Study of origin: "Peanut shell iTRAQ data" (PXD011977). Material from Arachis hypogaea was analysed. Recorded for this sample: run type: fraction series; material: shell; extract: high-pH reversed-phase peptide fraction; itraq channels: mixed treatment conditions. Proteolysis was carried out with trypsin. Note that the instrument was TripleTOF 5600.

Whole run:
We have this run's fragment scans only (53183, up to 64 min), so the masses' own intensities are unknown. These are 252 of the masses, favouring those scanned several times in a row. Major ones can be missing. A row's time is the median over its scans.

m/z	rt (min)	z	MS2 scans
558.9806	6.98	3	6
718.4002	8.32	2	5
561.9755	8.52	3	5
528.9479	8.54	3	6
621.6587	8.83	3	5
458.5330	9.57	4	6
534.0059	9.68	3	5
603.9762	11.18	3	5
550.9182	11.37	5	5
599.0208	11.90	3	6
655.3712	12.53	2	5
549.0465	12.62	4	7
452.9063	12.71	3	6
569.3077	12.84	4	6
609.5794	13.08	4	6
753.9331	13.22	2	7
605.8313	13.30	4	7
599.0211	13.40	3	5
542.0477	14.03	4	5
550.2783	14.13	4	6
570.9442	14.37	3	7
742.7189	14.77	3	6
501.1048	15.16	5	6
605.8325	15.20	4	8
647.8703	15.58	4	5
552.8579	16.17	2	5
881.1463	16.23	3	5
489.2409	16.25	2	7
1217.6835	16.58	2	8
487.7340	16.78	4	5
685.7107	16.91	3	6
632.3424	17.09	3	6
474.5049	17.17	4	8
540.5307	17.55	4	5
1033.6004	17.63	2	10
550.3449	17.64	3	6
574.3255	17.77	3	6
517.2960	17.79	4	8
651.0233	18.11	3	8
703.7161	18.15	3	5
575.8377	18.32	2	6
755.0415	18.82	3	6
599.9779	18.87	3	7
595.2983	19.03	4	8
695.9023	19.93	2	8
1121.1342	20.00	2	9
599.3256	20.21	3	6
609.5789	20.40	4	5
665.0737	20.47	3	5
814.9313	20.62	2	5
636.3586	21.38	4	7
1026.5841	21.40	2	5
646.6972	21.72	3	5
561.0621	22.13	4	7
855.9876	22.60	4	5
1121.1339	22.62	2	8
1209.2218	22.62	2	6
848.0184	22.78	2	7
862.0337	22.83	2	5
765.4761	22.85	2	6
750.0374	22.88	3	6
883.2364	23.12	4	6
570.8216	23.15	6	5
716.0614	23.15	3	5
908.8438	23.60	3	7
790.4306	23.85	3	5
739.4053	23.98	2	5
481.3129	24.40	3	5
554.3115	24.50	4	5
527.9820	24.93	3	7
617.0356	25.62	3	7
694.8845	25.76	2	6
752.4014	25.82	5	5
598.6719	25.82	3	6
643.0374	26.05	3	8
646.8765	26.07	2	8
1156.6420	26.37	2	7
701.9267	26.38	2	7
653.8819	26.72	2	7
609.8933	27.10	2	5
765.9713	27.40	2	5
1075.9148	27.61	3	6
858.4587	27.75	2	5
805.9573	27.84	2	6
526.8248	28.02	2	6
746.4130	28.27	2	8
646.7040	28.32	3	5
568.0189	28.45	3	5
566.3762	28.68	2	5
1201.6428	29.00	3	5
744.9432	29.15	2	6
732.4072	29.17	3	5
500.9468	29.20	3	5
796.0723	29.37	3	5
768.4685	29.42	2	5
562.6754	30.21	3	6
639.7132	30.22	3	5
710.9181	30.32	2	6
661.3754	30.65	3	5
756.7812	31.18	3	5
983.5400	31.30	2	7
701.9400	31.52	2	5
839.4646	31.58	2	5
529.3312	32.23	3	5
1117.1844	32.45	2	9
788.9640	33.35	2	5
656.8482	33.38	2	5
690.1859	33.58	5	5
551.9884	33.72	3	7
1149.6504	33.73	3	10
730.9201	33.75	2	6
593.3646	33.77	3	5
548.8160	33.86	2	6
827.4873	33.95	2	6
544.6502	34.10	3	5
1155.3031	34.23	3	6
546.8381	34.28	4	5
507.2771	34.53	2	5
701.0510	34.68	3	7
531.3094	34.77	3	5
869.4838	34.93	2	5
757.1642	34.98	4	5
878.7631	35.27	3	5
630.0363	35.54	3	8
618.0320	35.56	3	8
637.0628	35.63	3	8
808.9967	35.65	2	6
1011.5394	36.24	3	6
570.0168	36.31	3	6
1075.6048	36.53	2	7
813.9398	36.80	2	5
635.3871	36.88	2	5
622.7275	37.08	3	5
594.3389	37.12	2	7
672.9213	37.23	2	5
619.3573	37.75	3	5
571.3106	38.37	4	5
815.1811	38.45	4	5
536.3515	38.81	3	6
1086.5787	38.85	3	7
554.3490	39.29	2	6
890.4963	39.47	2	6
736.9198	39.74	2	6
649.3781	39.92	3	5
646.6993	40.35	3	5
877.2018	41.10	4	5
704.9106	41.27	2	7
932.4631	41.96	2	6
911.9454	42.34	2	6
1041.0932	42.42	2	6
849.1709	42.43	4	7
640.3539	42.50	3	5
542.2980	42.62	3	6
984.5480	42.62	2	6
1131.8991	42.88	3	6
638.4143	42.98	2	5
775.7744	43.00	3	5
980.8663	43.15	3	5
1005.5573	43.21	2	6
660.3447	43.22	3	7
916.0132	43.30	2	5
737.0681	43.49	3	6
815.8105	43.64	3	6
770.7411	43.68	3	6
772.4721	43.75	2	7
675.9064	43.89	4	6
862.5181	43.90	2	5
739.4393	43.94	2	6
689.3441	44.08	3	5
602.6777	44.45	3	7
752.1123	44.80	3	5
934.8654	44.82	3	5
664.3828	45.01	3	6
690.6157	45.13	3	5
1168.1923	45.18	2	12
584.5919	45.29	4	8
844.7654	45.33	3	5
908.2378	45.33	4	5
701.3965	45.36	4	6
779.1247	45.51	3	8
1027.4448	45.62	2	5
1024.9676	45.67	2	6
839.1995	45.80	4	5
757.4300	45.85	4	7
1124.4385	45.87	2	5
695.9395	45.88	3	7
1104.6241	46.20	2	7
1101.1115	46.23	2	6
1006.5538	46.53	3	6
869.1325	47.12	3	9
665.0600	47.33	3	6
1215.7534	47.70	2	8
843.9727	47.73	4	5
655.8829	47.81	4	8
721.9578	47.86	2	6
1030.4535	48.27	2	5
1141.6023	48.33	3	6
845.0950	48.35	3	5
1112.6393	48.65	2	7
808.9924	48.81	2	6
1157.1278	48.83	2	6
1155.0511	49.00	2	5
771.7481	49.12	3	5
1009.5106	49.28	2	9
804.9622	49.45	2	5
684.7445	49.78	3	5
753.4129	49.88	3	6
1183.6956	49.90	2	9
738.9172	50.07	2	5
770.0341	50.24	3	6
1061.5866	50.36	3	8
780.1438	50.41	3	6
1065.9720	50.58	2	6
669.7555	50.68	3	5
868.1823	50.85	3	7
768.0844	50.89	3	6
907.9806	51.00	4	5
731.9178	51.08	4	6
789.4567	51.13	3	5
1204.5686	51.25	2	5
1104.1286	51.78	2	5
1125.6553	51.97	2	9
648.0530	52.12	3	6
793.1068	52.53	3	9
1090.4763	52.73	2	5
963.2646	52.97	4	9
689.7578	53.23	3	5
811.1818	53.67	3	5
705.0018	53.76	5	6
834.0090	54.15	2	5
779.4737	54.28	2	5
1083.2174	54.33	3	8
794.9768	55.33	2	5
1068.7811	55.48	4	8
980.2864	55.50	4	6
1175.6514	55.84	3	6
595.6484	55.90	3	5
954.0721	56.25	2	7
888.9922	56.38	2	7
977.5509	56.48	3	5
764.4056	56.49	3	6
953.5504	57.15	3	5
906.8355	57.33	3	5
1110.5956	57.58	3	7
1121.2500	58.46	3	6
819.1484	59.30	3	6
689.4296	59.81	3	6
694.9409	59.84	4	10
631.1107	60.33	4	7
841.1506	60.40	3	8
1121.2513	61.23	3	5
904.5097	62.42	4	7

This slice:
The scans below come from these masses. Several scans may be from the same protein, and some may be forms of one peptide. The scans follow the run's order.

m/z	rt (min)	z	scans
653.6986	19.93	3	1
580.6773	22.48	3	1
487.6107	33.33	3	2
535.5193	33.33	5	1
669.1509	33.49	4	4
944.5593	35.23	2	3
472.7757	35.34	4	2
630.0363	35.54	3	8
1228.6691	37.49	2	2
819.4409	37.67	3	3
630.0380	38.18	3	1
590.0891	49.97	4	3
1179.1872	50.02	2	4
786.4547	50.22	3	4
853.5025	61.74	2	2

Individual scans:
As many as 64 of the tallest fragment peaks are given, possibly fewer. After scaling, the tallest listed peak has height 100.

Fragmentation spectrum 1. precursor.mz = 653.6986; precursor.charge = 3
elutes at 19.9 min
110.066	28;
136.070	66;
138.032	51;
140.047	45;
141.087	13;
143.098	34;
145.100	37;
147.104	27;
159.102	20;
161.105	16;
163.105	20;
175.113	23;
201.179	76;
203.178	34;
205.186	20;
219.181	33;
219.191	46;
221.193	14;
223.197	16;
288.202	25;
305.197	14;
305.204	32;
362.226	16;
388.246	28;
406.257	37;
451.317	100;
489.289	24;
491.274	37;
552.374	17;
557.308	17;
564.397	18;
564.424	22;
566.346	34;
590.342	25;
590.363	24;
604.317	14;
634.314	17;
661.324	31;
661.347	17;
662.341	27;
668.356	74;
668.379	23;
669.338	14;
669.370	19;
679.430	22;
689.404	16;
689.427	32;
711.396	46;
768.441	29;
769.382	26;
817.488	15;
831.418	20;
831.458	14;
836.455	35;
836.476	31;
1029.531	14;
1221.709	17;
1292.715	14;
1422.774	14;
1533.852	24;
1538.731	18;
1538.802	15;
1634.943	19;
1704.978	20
Peak identities:
y1 +K[+304.2054] 451.317
b2 +[+304.2054]-AD 491.274
b3 +V 590.342
b4 +V 689.404
Top hit: [+304.2054]-ADVVVAADGSGN[+0.9840]FK[+304.2054] [long shot]; [+304.2054]-ADVVVAADGSGNFK[+304.2054] isolated at M+1 [long shot]
The 1 Da shift has two readings: isotope or deamidation.
Protein: Pectinesterase (Ahy_B02g057814, A0A445AD05), if the peptide is right

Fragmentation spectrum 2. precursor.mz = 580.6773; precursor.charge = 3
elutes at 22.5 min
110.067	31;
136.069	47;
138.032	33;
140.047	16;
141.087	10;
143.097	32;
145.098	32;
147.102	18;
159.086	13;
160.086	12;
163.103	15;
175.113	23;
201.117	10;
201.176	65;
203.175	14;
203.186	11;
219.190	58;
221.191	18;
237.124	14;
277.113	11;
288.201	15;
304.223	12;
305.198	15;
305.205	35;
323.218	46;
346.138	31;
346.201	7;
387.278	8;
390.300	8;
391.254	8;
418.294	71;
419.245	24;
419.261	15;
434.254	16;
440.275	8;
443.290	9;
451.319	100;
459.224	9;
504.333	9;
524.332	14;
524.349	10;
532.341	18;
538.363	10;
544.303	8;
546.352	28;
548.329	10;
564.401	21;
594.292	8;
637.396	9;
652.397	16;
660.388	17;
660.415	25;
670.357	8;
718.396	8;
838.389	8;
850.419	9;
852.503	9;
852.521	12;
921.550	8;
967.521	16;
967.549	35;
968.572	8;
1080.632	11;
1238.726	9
Peak identities:
y2 +LR 288.201
y3 +V 387.278
y4 +H 524.332
y5 +Q 652.397
y7 +SL 852.503
y8 +N[+0.9840] 967.521
y9 +L 1080.632
b1 +[+304.2054]-I 418.294
b2 +Q 546.352
b3 +N 660.388
b10-NH3 2+ 718.396
a1 390.300
Top hit: [+304.2054]-IQNLN[+0.9840]SLQHVLR [very likely]
Protein: a variant or close relative of Sucrose synthase (Ahy_A01g001757, A0A445EPP4)

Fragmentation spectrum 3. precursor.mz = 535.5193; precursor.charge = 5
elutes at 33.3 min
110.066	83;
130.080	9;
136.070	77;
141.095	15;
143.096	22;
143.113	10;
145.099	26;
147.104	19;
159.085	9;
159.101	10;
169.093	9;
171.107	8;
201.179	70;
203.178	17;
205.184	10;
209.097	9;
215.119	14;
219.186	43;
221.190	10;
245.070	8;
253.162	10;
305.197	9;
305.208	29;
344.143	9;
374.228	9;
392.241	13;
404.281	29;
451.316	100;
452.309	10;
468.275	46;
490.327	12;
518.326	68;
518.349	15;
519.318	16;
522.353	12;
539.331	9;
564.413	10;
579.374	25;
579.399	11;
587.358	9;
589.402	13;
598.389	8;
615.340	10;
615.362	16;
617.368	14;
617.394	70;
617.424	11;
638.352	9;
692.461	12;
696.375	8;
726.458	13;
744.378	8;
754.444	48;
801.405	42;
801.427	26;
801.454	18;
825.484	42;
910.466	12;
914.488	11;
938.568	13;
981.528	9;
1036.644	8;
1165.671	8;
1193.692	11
Peak identities:
y1 +K[+304.2054] 451.316
y2 +L 564.413
b1 +[+304.2054]-V 404.281
b2 +N 518.326
b3 +V 617.394
b4 +H 754.444
b5 +A 825.484
b6 +L 938.568
b7 2+ +V 519.318
b9-H2O 2+ 617.368
a2 490.327
a3 589.402
a4 726.458
int(VDE) 344.143
Top hit: [+304.2054]-VNVHALVVDELRPAEYLK[+304.2054] [near certain]
Protein: a variant or close relative of Sucrose synthase (Ahy_A01g001757, A0A445EPP4)
Looks chimeric with: [+304.2054]-YFEGILGAK[+304.2054] (3+, m/z 535.99): y2 522.353, y3 579.374, b2 615.340, y4 692.461, b3 744.378, b4 801.405, b5 914.488

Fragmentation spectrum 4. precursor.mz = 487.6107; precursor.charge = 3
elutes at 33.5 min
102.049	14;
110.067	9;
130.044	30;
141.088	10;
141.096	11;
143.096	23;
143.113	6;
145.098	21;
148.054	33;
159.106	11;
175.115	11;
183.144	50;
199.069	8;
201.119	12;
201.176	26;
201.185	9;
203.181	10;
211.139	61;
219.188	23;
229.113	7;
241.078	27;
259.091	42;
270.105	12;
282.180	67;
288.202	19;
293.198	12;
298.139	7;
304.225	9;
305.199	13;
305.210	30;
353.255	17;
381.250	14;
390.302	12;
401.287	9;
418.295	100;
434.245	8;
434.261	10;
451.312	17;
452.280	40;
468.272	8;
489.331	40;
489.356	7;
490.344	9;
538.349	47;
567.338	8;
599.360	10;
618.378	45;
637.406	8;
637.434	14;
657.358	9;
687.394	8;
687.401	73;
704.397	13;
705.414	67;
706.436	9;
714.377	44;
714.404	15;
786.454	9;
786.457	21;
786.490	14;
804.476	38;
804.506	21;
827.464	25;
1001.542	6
Peak identities:
y6 657.358
b1 +[+304.2054]-L 418.295
b2 +A 489.331
b3 +E 618.378
b4 +S 705.414
b5 +V 804.476
y2-H2O 259.091
b4-H2O 687.401
b5-H2O 786.457
a1 390.302
int(PLA) 282.180
int(VPLA) 381.250
whole tag 305.210
Top hit: [+304.2054]-LAESVPLAVEE [near certain]
Protein: Sucrose synthase (Ahy_A01g001757, A0A445EPP4)

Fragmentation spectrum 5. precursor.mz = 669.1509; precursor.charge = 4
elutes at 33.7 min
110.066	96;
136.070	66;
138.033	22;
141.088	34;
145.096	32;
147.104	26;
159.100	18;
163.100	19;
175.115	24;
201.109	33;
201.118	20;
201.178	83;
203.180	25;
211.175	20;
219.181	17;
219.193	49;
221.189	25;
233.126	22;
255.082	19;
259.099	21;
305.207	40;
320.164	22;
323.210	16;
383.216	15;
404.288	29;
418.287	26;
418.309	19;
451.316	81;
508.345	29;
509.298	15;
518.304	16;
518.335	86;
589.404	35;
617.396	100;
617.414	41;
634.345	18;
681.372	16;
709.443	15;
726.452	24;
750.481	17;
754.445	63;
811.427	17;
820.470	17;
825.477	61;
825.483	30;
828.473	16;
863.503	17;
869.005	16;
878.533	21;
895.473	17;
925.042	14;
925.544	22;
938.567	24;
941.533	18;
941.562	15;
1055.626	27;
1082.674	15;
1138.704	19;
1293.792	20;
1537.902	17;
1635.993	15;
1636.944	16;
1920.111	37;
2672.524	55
The same neutral mass as scan 3, at another charge and at about the same time. Recurring here: that scan's b1, b3, b4, b5, b6 and y1.
Peak identities:
y1 +K[+304.2054] 451.316
y8 1293.792
y11 +VDE 1636.944
y13 2+ +LV 925.042
y14 +A 1920.111
b1 +[+304.2054]-V 404.288
b3 +NV 617.396
b4 +H 754.445
b5 +A 825.483
b6 +L 938.567
a3 589.404
a4 726.452
y13 2+ isotope 925.544
Top hit: [+304.2054]-VNVHALVVDELRPAEYLK[+304.2054] [very likely]
Protein: a variant or close relative of Sucrose synthase (Ahy_A01g001757, A0A445EPP4)

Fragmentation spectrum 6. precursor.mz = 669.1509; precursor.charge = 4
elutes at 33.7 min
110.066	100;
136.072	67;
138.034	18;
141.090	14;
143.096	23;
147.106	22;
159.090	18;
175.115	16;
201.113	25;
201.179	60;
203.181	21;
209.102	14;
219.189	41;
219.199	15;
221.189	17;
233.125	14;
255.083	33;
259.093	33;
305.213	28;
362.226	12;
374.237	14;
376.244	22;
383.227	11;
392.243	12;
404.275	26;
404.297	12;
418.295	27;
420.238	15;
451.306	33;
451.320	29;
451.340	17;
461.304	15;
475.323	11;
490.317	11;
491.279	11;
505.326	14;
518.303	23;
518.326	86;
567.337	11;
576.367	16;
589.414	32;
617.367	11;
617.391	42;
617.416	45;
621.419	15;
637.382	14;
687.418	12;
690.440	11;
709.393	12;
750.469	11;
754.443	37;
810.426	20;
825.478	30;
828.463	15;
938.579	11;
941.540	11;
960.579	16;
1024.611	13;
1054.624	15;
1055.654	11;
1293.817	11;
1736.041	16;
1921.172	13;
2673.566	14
Same precursor as scan 5 and at about the same time. Recurring here: scan 5's b3, b4, b5, b6 and y1.
Peak identities:
y1 +K[+304.2054] 451.320
y6 1024.611
b1 +[+304.2054]-V 404.275
b2 +N 518.326
b3 +V 617.391
b4 +H 754.443
b5 +A 825.478
b6 +L 938.579
y4-NH3 2+ 420.238
b9-H2O 2+ 617.367
precursor 2673.566
whole tag 305.213
Top hit: [+304.2054]-VNVHALVVDELRPAEYLK[+304.2054] [very likely]
Protein: a variant or close relative of Sucrose synthase (Ahy_A01g001757, A0A445EPP4)

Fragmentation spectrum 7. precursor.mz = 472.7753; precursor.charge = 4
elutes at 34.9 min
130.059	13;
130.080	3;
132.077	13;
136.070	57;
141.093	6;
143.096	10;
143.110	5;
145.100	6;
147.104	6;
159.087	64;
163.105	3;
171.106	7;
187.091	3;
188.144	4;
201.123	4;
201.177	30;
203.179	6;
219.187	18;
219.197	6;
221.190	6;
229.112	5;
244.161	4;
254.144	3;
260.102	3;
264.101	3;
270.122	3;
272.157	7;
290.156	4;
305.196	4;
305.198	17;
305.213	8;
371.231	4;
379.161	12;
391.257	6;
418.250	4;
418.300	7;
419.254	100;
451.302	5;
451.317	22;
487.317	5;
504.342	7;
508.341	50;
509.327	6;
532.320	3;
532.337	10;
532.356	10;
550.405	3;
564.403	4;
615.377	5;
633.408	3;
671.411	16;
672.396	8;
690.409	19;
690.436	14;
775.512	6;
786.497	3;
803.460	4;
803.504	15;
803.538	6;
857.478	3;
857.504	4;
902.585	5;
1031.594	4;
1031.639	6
Peak identities:
y1 +K[+304.2054] 451.317
y2 +G 508.341
y3 +Y 671.411
y4 +W 857.478
b1 +[+304.2054]-N 419.254
b2 +I 532.337
b4 +TG 690.409
b5 +L 803.504
b7 +VE 1031.594
b3-H2O 615.377
b4-H2O 672.396
a1 391.257
a2 504.342
int(TGLV) 371.231
whole tag 305.213
Top hit: [+304.2054]-NITGLVEWYGK[+304.2054] [near certain]
Protein: Sucrose synthase (Ahy_A01g001757, A0A445EPP4)

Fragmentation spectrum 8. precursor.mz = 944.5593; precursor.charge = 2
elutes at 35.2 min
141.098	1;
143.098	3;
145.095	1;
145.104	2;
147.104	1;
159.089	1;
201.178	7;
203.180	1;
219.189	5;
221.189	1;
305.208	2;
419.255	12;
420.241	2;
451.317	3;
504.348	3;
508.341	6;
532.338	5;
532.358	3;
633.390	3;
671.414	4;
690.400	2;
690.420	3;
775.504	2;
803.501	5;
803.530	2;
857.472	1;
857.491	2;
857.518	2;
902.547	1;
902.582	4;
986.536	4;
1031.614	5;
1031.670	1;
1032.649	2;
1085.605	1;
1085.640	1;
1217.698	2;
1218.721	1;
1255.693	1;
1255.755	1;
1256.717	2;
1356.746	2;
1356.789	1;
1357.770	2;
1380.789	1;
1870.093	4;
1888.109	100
Same neutral mass as scan 7, at another charge and at about the same time. The peaks in common include scan 7's b2, b4, b5, b7, y1, y2, y3 and y4.
Peak identities:
y1 +K[+304.2054] 451.317
y2 +G 508.341
y3 +Y 671.414
y4 +W 857.491
y5 +E 986.536
y6 +V 1085.605
y8 +GL 1255.693
y9 +T 1356.746
b1 +[+304.2054]-N 419.255
b2 +I 532.338
b3 +T 633.390
b4 +G 690.400
b5 +L 803.501
b6 +V 902.547
b7 +E 1031.614
b8 +W 1217.698
a2 504.348
a5 775.504
Top hit: [+304.2054]-NITGLVEWYGK[+304.2054] [near certain]
Protein: Sucrose synthase (Ahy_A01g001757, A0A445EPP4)

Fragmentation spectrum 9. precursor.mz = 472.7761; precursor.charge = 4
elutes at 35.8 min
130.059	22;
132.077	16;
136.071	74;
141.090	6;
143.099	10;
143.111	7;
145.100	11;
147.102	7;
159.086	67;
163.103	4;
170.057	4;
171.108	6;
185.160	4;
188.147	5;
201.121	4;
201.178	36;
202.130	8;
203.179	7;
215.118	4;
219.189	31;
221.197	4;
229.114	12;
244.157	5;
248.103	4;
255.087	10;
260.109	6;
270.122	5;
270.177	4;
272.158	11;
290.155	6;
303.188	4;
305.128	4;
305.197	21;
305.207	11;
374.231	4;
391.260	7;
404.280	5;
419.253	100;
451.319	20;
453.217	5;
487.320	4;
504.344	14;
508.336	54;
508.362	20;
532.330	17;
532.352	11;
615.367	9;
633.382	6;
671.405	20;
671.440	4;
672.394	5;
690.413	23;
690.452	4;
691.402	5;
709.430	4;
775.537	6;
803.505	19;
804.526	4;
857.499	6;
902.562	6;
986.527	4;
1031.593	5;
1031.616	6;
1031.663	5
Same precursor as scan 7. The peaks in common include that scan's b1, b2, b4, b5, b7, y1, y2 and y3.
Peak identities:
y1 +K[+304.2054] 451.319
y2 +G 508.336
y3 +Y 671.405
y4 +W 857.499
y5 +E 986.527
b1 +[+304.2054]-N 419.253
b2 +I 532.330
b3 +T 633.382
b4 +G 690.413
b5 +L 803.505
b6 +V 902.562
b7 +E 1031.593
b3-H2O 615.367
b4-H2O 672.394
a1 391.260
a2 504.344
int(ITG) 272.158
Top hit: [+304.2054]-NITGLVEWYGK[+304.2054] [near certain]
Protein: Sucrose synthase (Ahy_A01g001757, A0A445EPP4)

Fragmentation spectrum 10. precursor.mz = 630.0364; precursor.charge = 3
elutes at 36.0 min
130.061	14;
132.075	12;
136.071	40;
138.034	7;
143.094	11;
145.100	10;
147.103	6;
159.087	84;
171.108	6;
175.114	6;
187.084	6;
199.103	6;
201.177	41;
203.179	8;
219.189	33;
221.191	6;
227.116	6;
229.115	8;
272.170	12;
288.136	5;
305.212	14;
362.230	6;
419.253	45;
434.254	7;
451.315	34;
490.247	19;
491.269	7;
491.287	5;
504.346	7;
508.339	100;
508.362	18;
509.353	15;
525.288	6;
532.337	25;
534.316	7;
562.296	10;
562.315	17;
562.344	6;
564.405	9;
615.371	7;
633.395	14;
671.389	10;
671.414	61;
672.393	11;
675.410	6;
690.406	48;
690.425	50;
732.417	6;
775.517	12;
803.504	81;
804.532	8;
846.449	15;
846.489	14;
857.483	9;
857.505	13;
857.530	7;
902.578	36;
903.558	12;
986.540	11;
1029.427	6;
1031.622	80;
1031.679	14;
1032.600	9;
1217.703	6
The same neutral mass as scan 9, in a different charge state and at about the same time. Shared peaks include scan 9's b4, b5, b6, y1, y2, y3, y4 and y5.
Peak identities:
y1 +K[+304.2054] 451.315
y2 +G 508.339
y3 +Y 671.414
y4 +W 857.483
y5 +E 986.540
b1 +[+304.2054]-N 419.253
b2 +I 532.337
b3 +T 633.395
b4 +G 690.406
b5 +L 803.504
b6 +V 902.578
b7 +E 1031.622
b8 +W 1217.703
b3-H2O 615.371
b4-H2O 672.393
a2 504.346
Top hit: [+304.2054]-NITGLVEWYGK[+304.2054] [near certain]
Protein: Sucrose synthase (Ahy_A01g001757, A0A445EPP4)

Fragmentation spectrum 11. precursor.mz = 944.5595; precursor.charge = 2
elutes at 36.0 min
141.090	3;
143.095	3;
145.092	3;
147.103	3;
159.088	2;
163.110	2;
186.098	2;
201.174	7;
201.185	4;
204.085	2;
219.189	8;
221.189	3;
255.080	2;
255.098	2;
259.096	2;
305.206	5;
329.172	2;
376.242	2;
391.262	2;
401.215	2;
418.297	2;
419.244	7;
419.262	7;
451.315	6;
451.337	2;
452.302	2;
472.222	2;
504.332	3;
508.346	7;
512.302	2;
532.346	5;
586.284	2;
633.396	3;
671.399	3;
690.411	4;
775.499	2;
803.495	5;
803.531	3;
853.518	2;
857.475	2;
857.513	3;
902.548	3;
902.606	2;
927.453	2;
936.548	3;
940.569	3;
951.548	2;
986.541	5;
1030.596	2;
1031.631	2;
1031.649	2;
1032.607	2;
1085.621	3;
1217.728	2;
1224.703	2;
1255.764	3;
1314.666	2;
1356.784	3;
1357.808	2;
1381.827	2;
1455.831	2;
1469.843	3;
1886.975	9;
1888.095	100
Same precursor as scan 8. Recurring here: scan 8's b4, b5, b6, y1, y2, y3, y4 and y5.
Peak identities:
y1 +K[+304.2054] 451.315
y2 +G 508.346
y3 +Y 671.399
y4 +W 857.475
y5 +E 986.541
y10 1469.843
b1 +[+304.2054]-N 419.262
b2 +I 532.346
b3 +T 633.396
b4 +G 690.411
b5 +L 803.495
b6 +V 902.548
a1 391.262
a5 775.499
precursor 1888.095
Top hit: [+304.2054]-NITGLVEWYGK[+304.2054] [near certain]
Protein: Sucrose synthase (Ahy_A01g001757, A0A445EPP4)

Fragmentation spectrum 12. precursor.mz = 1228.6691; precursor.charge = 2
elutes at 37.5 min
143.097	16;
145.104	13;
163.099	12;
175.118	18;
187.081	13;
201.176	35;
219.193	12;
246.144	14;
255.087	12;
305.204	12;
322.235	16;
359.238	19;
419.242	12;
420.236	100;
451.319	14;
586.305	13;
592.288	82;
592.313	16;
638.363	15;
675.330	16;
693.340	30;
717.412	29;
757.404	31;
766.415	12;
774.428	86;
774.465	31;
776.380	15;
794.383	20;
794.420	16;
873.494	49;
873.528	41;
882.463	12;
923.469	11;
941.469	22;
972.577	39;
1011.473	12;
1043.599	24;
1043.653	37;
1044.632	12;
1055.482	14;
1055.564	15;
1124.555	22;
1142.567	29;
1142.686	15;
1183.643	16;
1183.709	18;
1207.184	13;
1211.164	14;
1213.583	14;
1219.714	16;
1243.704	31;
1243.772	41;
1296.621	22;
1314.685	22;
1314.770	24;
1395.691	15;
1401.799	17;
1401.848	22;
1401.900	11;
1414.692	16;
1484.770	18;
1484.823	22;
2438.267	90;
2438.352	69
Peak identities:
y1 +R 175.118
y3 +LA 359.238
y6 +PNF 717.412
y7 +G 774.428
y8 +V 873.494
y9 +V 972.577
y10 +A 1043.599
y11 +V 1142.686
y12 +T 1243.704
y13 +A 1314.770
y14 +S 1401.799
y17 2+ +TFN 882.463
b1 +[+304.2054]-D 420.236
b3 +GD 592.288
b4 +T 693.340
b5 +T 794.383
b6 +F 941.469
b7 +N 1055.482
b9 +SA 1213.583
y7-NH3 757.404
b4-H2O 675.330
b5-H2O 776.380
b10-H2O 1296.621
b11-H2O 1395.691
Top hit: [+304.2054]-DGDTTFNSATVAVVGPNFLAR [near certain]
Protein: Pectinesterase (Ahy_B02g057814, A0A445AD05)

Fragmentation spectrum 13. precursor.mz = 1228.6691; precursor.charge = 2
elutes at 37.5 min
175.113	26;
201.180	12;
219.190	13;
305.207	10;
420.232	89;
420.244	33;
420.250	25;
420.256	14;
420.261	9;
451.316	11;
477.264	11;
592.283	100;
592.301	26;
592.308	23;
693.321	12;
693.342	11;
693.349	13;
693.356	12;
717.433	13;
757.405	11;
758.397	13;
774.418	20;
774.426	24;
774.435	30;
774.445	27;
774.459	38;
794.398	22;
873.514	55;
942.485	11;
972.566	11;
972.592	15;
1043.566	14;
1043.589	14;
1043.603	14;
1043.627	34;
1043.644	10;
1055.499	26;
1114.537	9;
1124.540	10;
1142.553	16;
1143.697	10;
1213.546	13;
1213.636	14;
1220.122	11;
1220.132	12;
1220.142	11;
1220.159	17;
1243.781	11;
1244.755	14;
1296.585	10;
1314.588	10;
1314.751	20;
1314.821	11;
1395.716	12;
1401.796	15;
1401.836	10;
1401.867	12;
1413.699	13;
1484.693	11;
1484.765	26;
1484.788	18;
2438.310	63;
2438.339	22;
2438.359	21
The same precursor as scan 12 and at about the same time. Shared peaks include that scan's b4, b5, b7, y7, y9, y10, y13 and y14.
Peak identities:
y7 774.426
y9 +VV 972.566
y10 +A 1043.603
y13 +ATV 1314.751
y14 +S 1401.796
b1 +[+304.2054]-D 420.244
b2 +G 477.264
b3 +D 592.283
b4 +T 693.342
b5 +T 794.398
b7 +FN 1055.499
b9 +SA 1213.546
b10 +T 1314.588
b11 +V 1413.699
b12 +A 1484.693
y7-NH3 757.405
b10-H2O 1296.585
precursor-NH3 2+ 1220.122
Top hit: [+304.2054]-DGDTTFNSATVAVVGPNFLAR [near certain]
Protein: Pectinesterase (Ahy_B02g057814, A0A445AD05)

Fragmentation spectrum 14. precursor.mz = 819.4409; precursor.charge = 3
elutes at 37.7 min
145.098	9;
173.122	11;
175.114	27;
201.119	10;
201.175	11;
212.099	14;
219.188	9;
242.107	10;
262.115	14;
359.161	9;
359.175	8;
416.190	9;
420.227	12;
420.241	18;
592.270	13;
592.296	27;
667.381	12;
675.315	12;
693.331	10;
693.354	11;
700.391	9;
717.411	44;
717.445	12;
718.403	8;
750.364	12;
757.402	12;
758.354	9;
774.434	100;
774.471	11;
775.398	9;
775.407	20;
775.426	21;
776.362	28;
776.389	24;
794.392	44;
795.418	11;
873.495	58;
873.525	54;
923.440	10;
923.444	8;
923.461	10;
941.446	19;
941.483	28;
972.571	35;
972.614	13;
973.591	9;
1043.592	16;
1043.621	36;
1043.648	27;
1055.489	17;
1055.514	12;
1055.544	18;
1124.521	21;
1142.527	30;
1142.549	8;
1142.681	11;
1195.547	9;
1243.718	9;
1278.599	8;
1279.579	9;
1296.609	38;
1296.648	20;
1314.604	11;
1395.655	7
The same neutral mass as scan 12, in a different charge state and at about the same time. The peaks in common include that scan's b7, y6, y7, y8, y9, y10, y11 and y12.
Peak identities:
y6 717.411
y7 +G 774.434
y8 +V 873.495
y9 +V 972.571
y10 +A 1043.592
y11 +V 1142.681
y12 +T 1243.718
b1 +[+304.2054]-D 420.241
b3 +GD 592.296
b4 +T 693.331
b5 +T 794.392
b6 +F 941.446
b7 +N 1055.489
b8 +S 1142.527
b10 +AT 1314.604
y6-NH3 700.391
y7-NH3 757.402
b4-H2O 675.315
b5-H2O 776.362
b6-H2O 923.440
b8-H2O 1124.521
b9-H2O 1195.547
b10-H2O 1296.609
b11-H2O 1395.655
int(PNF) 359.175
Top hit: [+304.2054]-DGDTTFNSATVAVVGPNFLAR [near certain]
Protein: Pectinesterase (Ahy_B02g057814, A0A445AD05)

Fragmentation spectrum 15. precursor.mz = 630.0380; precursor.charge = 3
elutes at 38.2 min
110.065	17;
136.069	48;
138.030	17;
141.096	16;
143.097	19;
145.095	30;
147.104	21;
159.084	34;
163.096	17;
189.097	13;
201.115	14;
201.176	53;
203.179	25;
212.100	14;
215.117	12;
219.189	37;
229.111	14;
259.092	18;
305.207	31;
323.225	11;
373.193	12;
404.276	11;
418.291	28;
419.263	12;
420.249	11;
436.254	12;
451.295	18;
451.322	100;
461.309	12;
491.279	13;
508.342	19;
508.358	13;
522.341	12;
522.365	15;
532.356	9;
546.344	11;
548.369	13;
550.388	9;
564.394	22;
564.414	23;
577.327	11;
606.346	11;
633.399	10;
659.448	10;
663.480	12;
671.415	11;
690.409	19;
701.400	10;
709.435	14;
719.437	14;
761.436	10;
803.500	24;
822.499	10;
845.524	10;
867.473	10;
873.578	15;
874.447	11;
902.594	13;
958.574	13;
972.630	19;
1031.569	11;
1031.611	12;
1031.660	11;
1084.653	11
The same precursor as scan 10, but 2 min later. Shared peaks include that scan's b1, b3, b4, b5, b7, y1, y2 and y3.
Peak identities:
y1 +K[+304.2054] 451.322
y2 +G 508.342
y3 +Y 671.415
b1 +[+304.2054]-N 419.263
b3 +IT 633.399
b4 +G 690.409
b5 +L 803.500
b7 +VE 1031.611
Top hit: [+304.2054]-NITGLVEWYGK[+304.2054] [near certain]
Protein: Sucrose synthase (Ahy_A01g001757, A0A445EPP4)

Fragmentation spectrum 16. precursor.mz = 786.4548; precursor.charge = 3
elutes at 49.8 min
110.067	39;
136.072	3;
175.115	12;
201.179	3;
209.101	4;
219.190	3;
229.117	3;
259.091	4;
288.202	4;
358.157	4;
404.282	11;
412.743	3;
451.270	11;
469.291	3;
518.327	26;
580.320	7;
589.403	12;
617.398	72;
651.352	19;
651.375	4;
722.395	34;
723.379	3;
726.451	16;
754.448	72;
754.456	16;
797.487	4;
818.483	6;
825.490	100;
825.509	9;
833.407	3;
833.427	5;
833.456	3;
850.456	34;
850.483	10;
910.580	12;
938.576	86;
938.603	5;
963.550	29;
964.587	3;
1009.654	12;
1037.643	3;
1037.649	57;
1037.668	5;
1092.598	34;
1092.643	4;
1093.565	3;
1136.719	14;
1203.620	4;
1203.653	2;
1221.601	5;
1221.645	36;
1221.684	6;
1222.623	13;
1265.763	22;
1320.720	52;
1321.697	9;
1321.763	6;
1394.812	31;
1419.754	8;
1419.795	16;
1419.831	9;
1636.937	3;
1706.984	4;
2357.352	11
Peak identities:
y2 +LR 288.202
y3 +Y 451.270
y4 +E 580.320
y5 +A 651.352
y6 +A 722.395
y7 +Q 850.456
y8 +L 963.550
y10 +EE 1221.601
y12 +VV 1419.754
b1 +[+304.2054]-V 404.282
b2 +N 518.327
b3 +V 617.398
b4 +H 754.448
b5 +A 825.490
b6 +L 938.576
b7 +V 1037.643
b8 +V 1136.719
b9 +E 1265.763
b10 +E 1394.812
b12 2+ +LQ 818.483
b13 +A 1706.984
y7-NH3 833.407
y10-H2O 1203.620
a3 589.403
a6 910.580
a7 1009.654
Top hit: [+304.2054]-VNVHALVVEELQAAEYLR [near certain]
Protein: Sucrose synthase (Ahy_A01g001757, A0A445EPP4)

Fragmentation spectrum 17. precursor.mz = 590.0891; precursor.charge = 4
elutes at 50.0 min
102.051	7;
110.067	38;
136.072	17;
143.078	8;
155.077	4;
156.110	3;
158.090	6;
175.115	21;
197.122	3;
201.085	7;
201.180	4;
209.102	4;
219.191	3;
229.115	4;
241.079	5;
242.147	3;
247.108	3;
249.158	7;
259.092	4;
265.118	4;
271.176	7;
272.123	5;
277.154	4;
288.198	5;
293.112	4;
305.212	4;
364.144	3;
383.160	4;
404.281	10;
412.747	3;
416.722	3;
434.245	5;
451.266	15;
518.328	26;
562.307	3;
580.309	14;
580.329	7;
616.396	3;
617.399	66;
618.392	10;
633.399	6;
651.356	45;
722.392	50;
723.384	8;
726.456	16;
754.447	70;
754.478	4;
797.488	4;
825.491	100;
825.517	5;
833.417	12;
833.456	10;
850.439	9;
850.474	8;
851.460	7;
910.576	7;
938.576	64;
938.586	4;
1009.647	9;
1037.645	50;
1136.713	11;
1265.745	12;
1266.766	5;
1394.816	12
Same neutral mass as scan 16, in a different charge state and at about the same time. Recurring here: that scan's b9, b10, y2, y3, y4, y5, y6 and y7.
Peak identities:
y2 +LR 288.198
y3 +Y 451.266
y4 +E 580.309
y5 +A 651.356
y6 +A 722.392
y7 +Q 850.439
b1 +[+304.2054]-V 404.281
b2 +N 518.328
b3 +V 617.399
b4 +H 754.447
b5 +A 825.491
b6 +L 938.576
b7 +V 1037.645
b8 +V 1136.713
b9 +E 1265.745
b10 +E 1394.816
y1-NH3 158.090
y2-NH3 271.176
y3-NH3 434.245
y4-H2O 562.307
y7-NH3 833.417
y7-H2O 2+ 416.722
a4 726.456
a6 910.576
a7 1009.647
int(HA) 209.102
int(YL-CO) 249.158
int(EE) 259.092
int(EY-CO) 265.118
int(AAE) 272.123
int(YL) 277.154
int(EY) 293.112
whole tag 305.212
Top hit: [+304.2054]-VNVHALVVEELQAAEYLR [near certain]
Protein: Sucrose synthase (Ahy_A01g001757, A0A445EPP4)

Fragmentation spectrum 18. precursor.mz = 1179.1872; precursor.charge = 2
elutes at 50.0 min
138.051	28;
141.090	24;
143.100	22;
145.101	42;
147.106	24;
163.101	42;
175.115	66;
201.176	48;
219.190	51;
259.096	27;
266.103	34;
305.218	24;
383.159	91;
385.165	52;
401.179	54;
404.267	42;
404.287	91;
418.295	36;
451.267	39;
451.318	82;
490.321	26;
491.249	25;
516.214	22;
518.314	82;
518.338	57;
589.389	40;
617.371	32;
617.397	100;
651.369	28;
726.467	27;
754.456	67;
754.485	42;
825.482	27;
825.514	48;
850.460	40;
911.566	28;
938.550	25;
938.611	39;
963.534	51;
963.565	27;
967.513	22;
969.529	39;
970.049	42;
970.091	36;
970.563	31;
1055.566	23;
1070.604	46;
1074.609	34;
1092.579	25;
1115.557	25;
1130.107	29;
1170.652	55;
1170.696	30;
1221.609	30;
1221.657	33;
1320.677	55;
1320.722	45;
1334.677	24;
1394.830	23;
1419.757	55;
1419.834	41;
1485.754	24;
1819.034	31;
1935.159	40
Same neutral mass as scan 16, at another charge and at about the same time. The peaks in common include that scan's b4, b5, b10, y3, y7, y8, y10 and y12.
Peak identities:
y3 +YLR 451.267
y7 850.460
y8 +L 963.534
y9 +E 1092.579
y10 +E 1221.609
y11 +V 1320.677
y12 +V 1419.757
b1 +[+304.2054]-V 404.287
b2 +N 518.314
b3 +V 617.397
b4 +H 754.456
b5 +A 825.482
b10 1394.830
a2 490.321
a3 589.389
precursor-NH3 2+ 1170.652
Top hit: [+304.2054]-VNVHALVVEELQAAEYLR [near certain]
Protein: Sucrose synthase (Ahy_A01g001757, A0A445EPP4)

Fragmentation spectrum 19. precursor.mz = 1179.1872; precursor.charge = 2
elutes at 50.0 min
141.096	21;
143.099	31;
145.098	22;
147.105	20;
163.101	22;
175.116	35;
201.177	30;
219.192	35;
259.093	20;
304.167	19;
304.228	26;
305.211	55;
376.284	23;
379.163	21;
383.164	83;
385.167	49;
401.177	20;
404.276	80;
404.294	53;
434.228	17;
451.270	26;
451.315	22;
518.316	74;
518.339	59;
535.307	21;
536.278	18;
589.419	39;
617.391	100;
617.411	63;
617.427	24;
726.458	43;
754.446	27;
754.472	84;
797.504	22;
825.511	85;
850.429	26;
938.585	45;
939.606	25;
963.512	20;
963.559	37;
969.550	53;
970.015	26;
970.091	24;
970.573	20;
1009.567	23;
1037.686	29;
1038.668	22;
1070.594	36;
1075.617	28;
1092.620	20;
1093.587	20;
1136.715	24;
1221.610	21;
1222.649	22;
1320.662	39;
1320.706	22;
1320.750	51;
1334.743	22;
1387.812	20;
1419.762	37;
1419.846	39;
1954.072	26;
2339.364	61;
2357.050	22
The same precursor as scan 18 and at about the same time. The peaks in common include that scan's b2, b3, b4, y3, y8, y10, y11 and y12.
Peak identities:
y1 +R 175.116
y3 +YL 451.270
y7 850.429
y8 +L 963.512
y10 +EE 1221.610
y11 +V 1320.662
y12 +V 1419.762
y17 1954.072
b1 +[+304.2054]-V 404.276
b2 +N 518.316
b3 +V 617.391
b4 +H 754.446
b6 +AL 938.585
b8 +VV 1136.715
a1 376.284
a4 726.458
whole tag 305.211
Top hit: [+304.2054]-VNVHALVVEELQAAEYLR [near certain]
Protein: Sucrose synthase (Ahy_A01g001757, A0A445EPP4)

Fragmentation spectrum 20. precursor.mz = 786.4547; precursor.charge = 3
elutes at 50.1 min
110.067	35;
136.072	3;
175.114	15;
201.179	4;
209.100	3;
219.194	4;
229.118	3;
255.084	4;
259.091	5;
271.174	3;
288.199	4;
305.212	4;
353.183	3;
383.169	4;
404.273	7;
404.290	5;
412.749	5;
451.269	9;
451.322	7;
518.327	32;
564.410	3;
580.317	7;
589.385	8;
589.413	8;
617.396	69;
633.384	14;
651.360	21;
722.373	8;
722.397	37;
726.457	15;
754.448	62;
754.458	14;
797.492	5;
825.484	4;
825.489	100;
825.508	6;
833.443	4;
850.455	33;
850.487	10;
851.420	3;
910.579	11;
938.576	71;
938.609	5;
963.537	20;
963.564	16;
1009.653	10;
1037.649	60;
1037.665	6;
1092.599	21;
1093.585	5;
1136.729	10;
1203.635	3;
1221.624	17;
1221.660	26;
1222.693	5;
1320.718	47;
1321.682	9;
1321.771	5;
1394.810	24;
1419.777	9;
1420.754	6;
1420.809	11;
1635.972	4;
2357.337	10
The same precursor as scan 16 and at about the same time. Recurring here: that scan's y2, y3, y4, y5, y7, y8, y10 and y12.
Peak identities:
y2 +LR 288.199
y3 +Y 451.269
y4 +E 580.317
y5 +A 651.360
y6 +A 722.373
y7 +Q 850.455
y8 +L 963.537
y10 +EE 1221.624
y12 +VV 1419.777
b1 +[+304.2054]-V 404.273
b2 +N 518.327
b3 +V 617.396
b4 +H 754.448
b5 +A 825.489
b6 +L 938.576
b7 +V 1037.649
b8 +V 1136.729
b9 2+ +E 633.384
b10 +E 1394.810
b12 +LQ 1635.972
y2-NH3 271.174
y6-NH3 2+ 353.183
a4 726.457
a6 910.579
a7 1009.653
precursor 2357.337
int(VE) 229.118
whole tag 305.212
Top hit: [+304.2054]-VNVHALVVEELQAAEYLR [near certain]
Protein: Sucrose synthase (Ahy_A01g001757, A0A445EPP4)

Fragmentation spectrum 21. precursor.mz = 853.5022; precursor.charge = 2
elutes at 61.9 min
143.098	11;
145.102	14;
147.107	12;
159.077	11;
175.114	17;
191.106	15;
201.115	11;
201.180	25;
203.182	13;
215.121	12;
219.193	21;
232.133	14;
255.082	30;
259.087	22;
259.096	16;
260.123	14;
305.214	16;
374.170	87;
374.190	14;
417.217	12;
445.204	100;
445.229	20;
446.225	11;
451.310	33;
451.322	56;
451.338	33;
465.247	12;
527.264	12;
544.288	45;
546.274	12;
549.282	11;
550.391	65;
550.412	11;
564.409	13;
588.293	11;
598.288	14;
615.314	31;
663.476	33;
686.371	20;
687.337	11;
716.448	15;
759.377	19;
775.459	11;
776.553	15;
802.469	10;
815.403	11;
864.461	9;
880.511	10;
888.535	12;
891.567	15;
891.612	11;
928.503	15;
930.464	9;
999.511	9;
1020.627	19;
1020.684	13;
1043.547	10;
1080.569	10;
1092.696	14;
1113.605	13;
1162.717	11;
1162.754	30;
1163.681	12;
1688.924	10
Peak identities: none made
Top hit: unassigned

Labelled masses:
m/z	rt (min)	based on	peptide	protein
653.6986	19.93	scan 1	[+304.2054]-ADVVVAADGSGN[+0.9840]FK[+304.2054] (only a guess)	Pectinesterase (A0A445AD05), if the peptide is right
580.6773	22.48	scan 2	[+304.2054]-IQNLN[+0.9840]SLQHVLR	a variant or close relative of Sucrose synthase (A0A445EPP4)
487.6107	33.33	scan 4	[+304.2054]-LAESVPLAVEE	Sucrose synthase (A0A445EPP4)
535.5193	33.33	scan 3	[+304.2054]-VNVHALVVDELRPAEYLK[+304.2054]	a variant or close relative of Sucrose synthase (A0A445EPP4)
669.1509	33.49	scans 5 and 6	[+304.2054]-VNVHALVVDELRPAEYLK[+304.2054]	a variant or close relative of Sucrose synthase (A0A445EPP4)
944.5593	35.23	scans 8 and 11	[+304.2054]-NITGLVEWYGK[+304.2054]	Sucrose synthase (A0A445EPP4)
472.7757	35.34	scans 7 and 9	[+304.2054]-NITGLVEWYGK[+304.2054]	Sucrose synthase (A0A445EPP4)
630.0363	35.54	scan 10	[+304.2054]-NITGLVEWYGK[+304.2054]	Sucrose synthase (A0A445EPP4)
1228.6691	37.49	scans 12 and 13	[+304.2054]-DGDTTFNSATVAVVGPNFLAR	Pectinesterase (A0A445AD05)
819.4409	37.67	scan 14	[+304.2054]-DGDTTFNSATVAVVGPNFLAR	Pectinesterase (A0A445AD05)
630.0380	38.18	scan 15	[+304.2054]-NITGLVEWYGK[+304.2054]	Sucrose synthase (A0A445EPP4)
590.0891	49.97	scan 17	[+304.2054]-VNVHALVVEELQAAEYLR	Sucrose synthase (A0A445EPP4)
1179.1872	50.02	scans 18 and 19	[+304.2054]-VNVHALVVEELQAAEYLR	Sucrose synthase (A0A445EPP4)
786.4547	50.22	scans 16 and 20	[+304.2054]-VNVHALVVEELQAAEYLR	Sucrose synthase (A0A445EPP4)
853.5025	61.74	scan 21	no label	-

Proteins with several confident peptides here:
- Scans 2, 3, 4, 5, 6, 7, 8, 9, 10, 11, 15, 16, 17, 18, 19 and 20: 5 peptides of Sucrose synthase (Ahy_A01g001757, A0A445EPP4) or of its close relatives.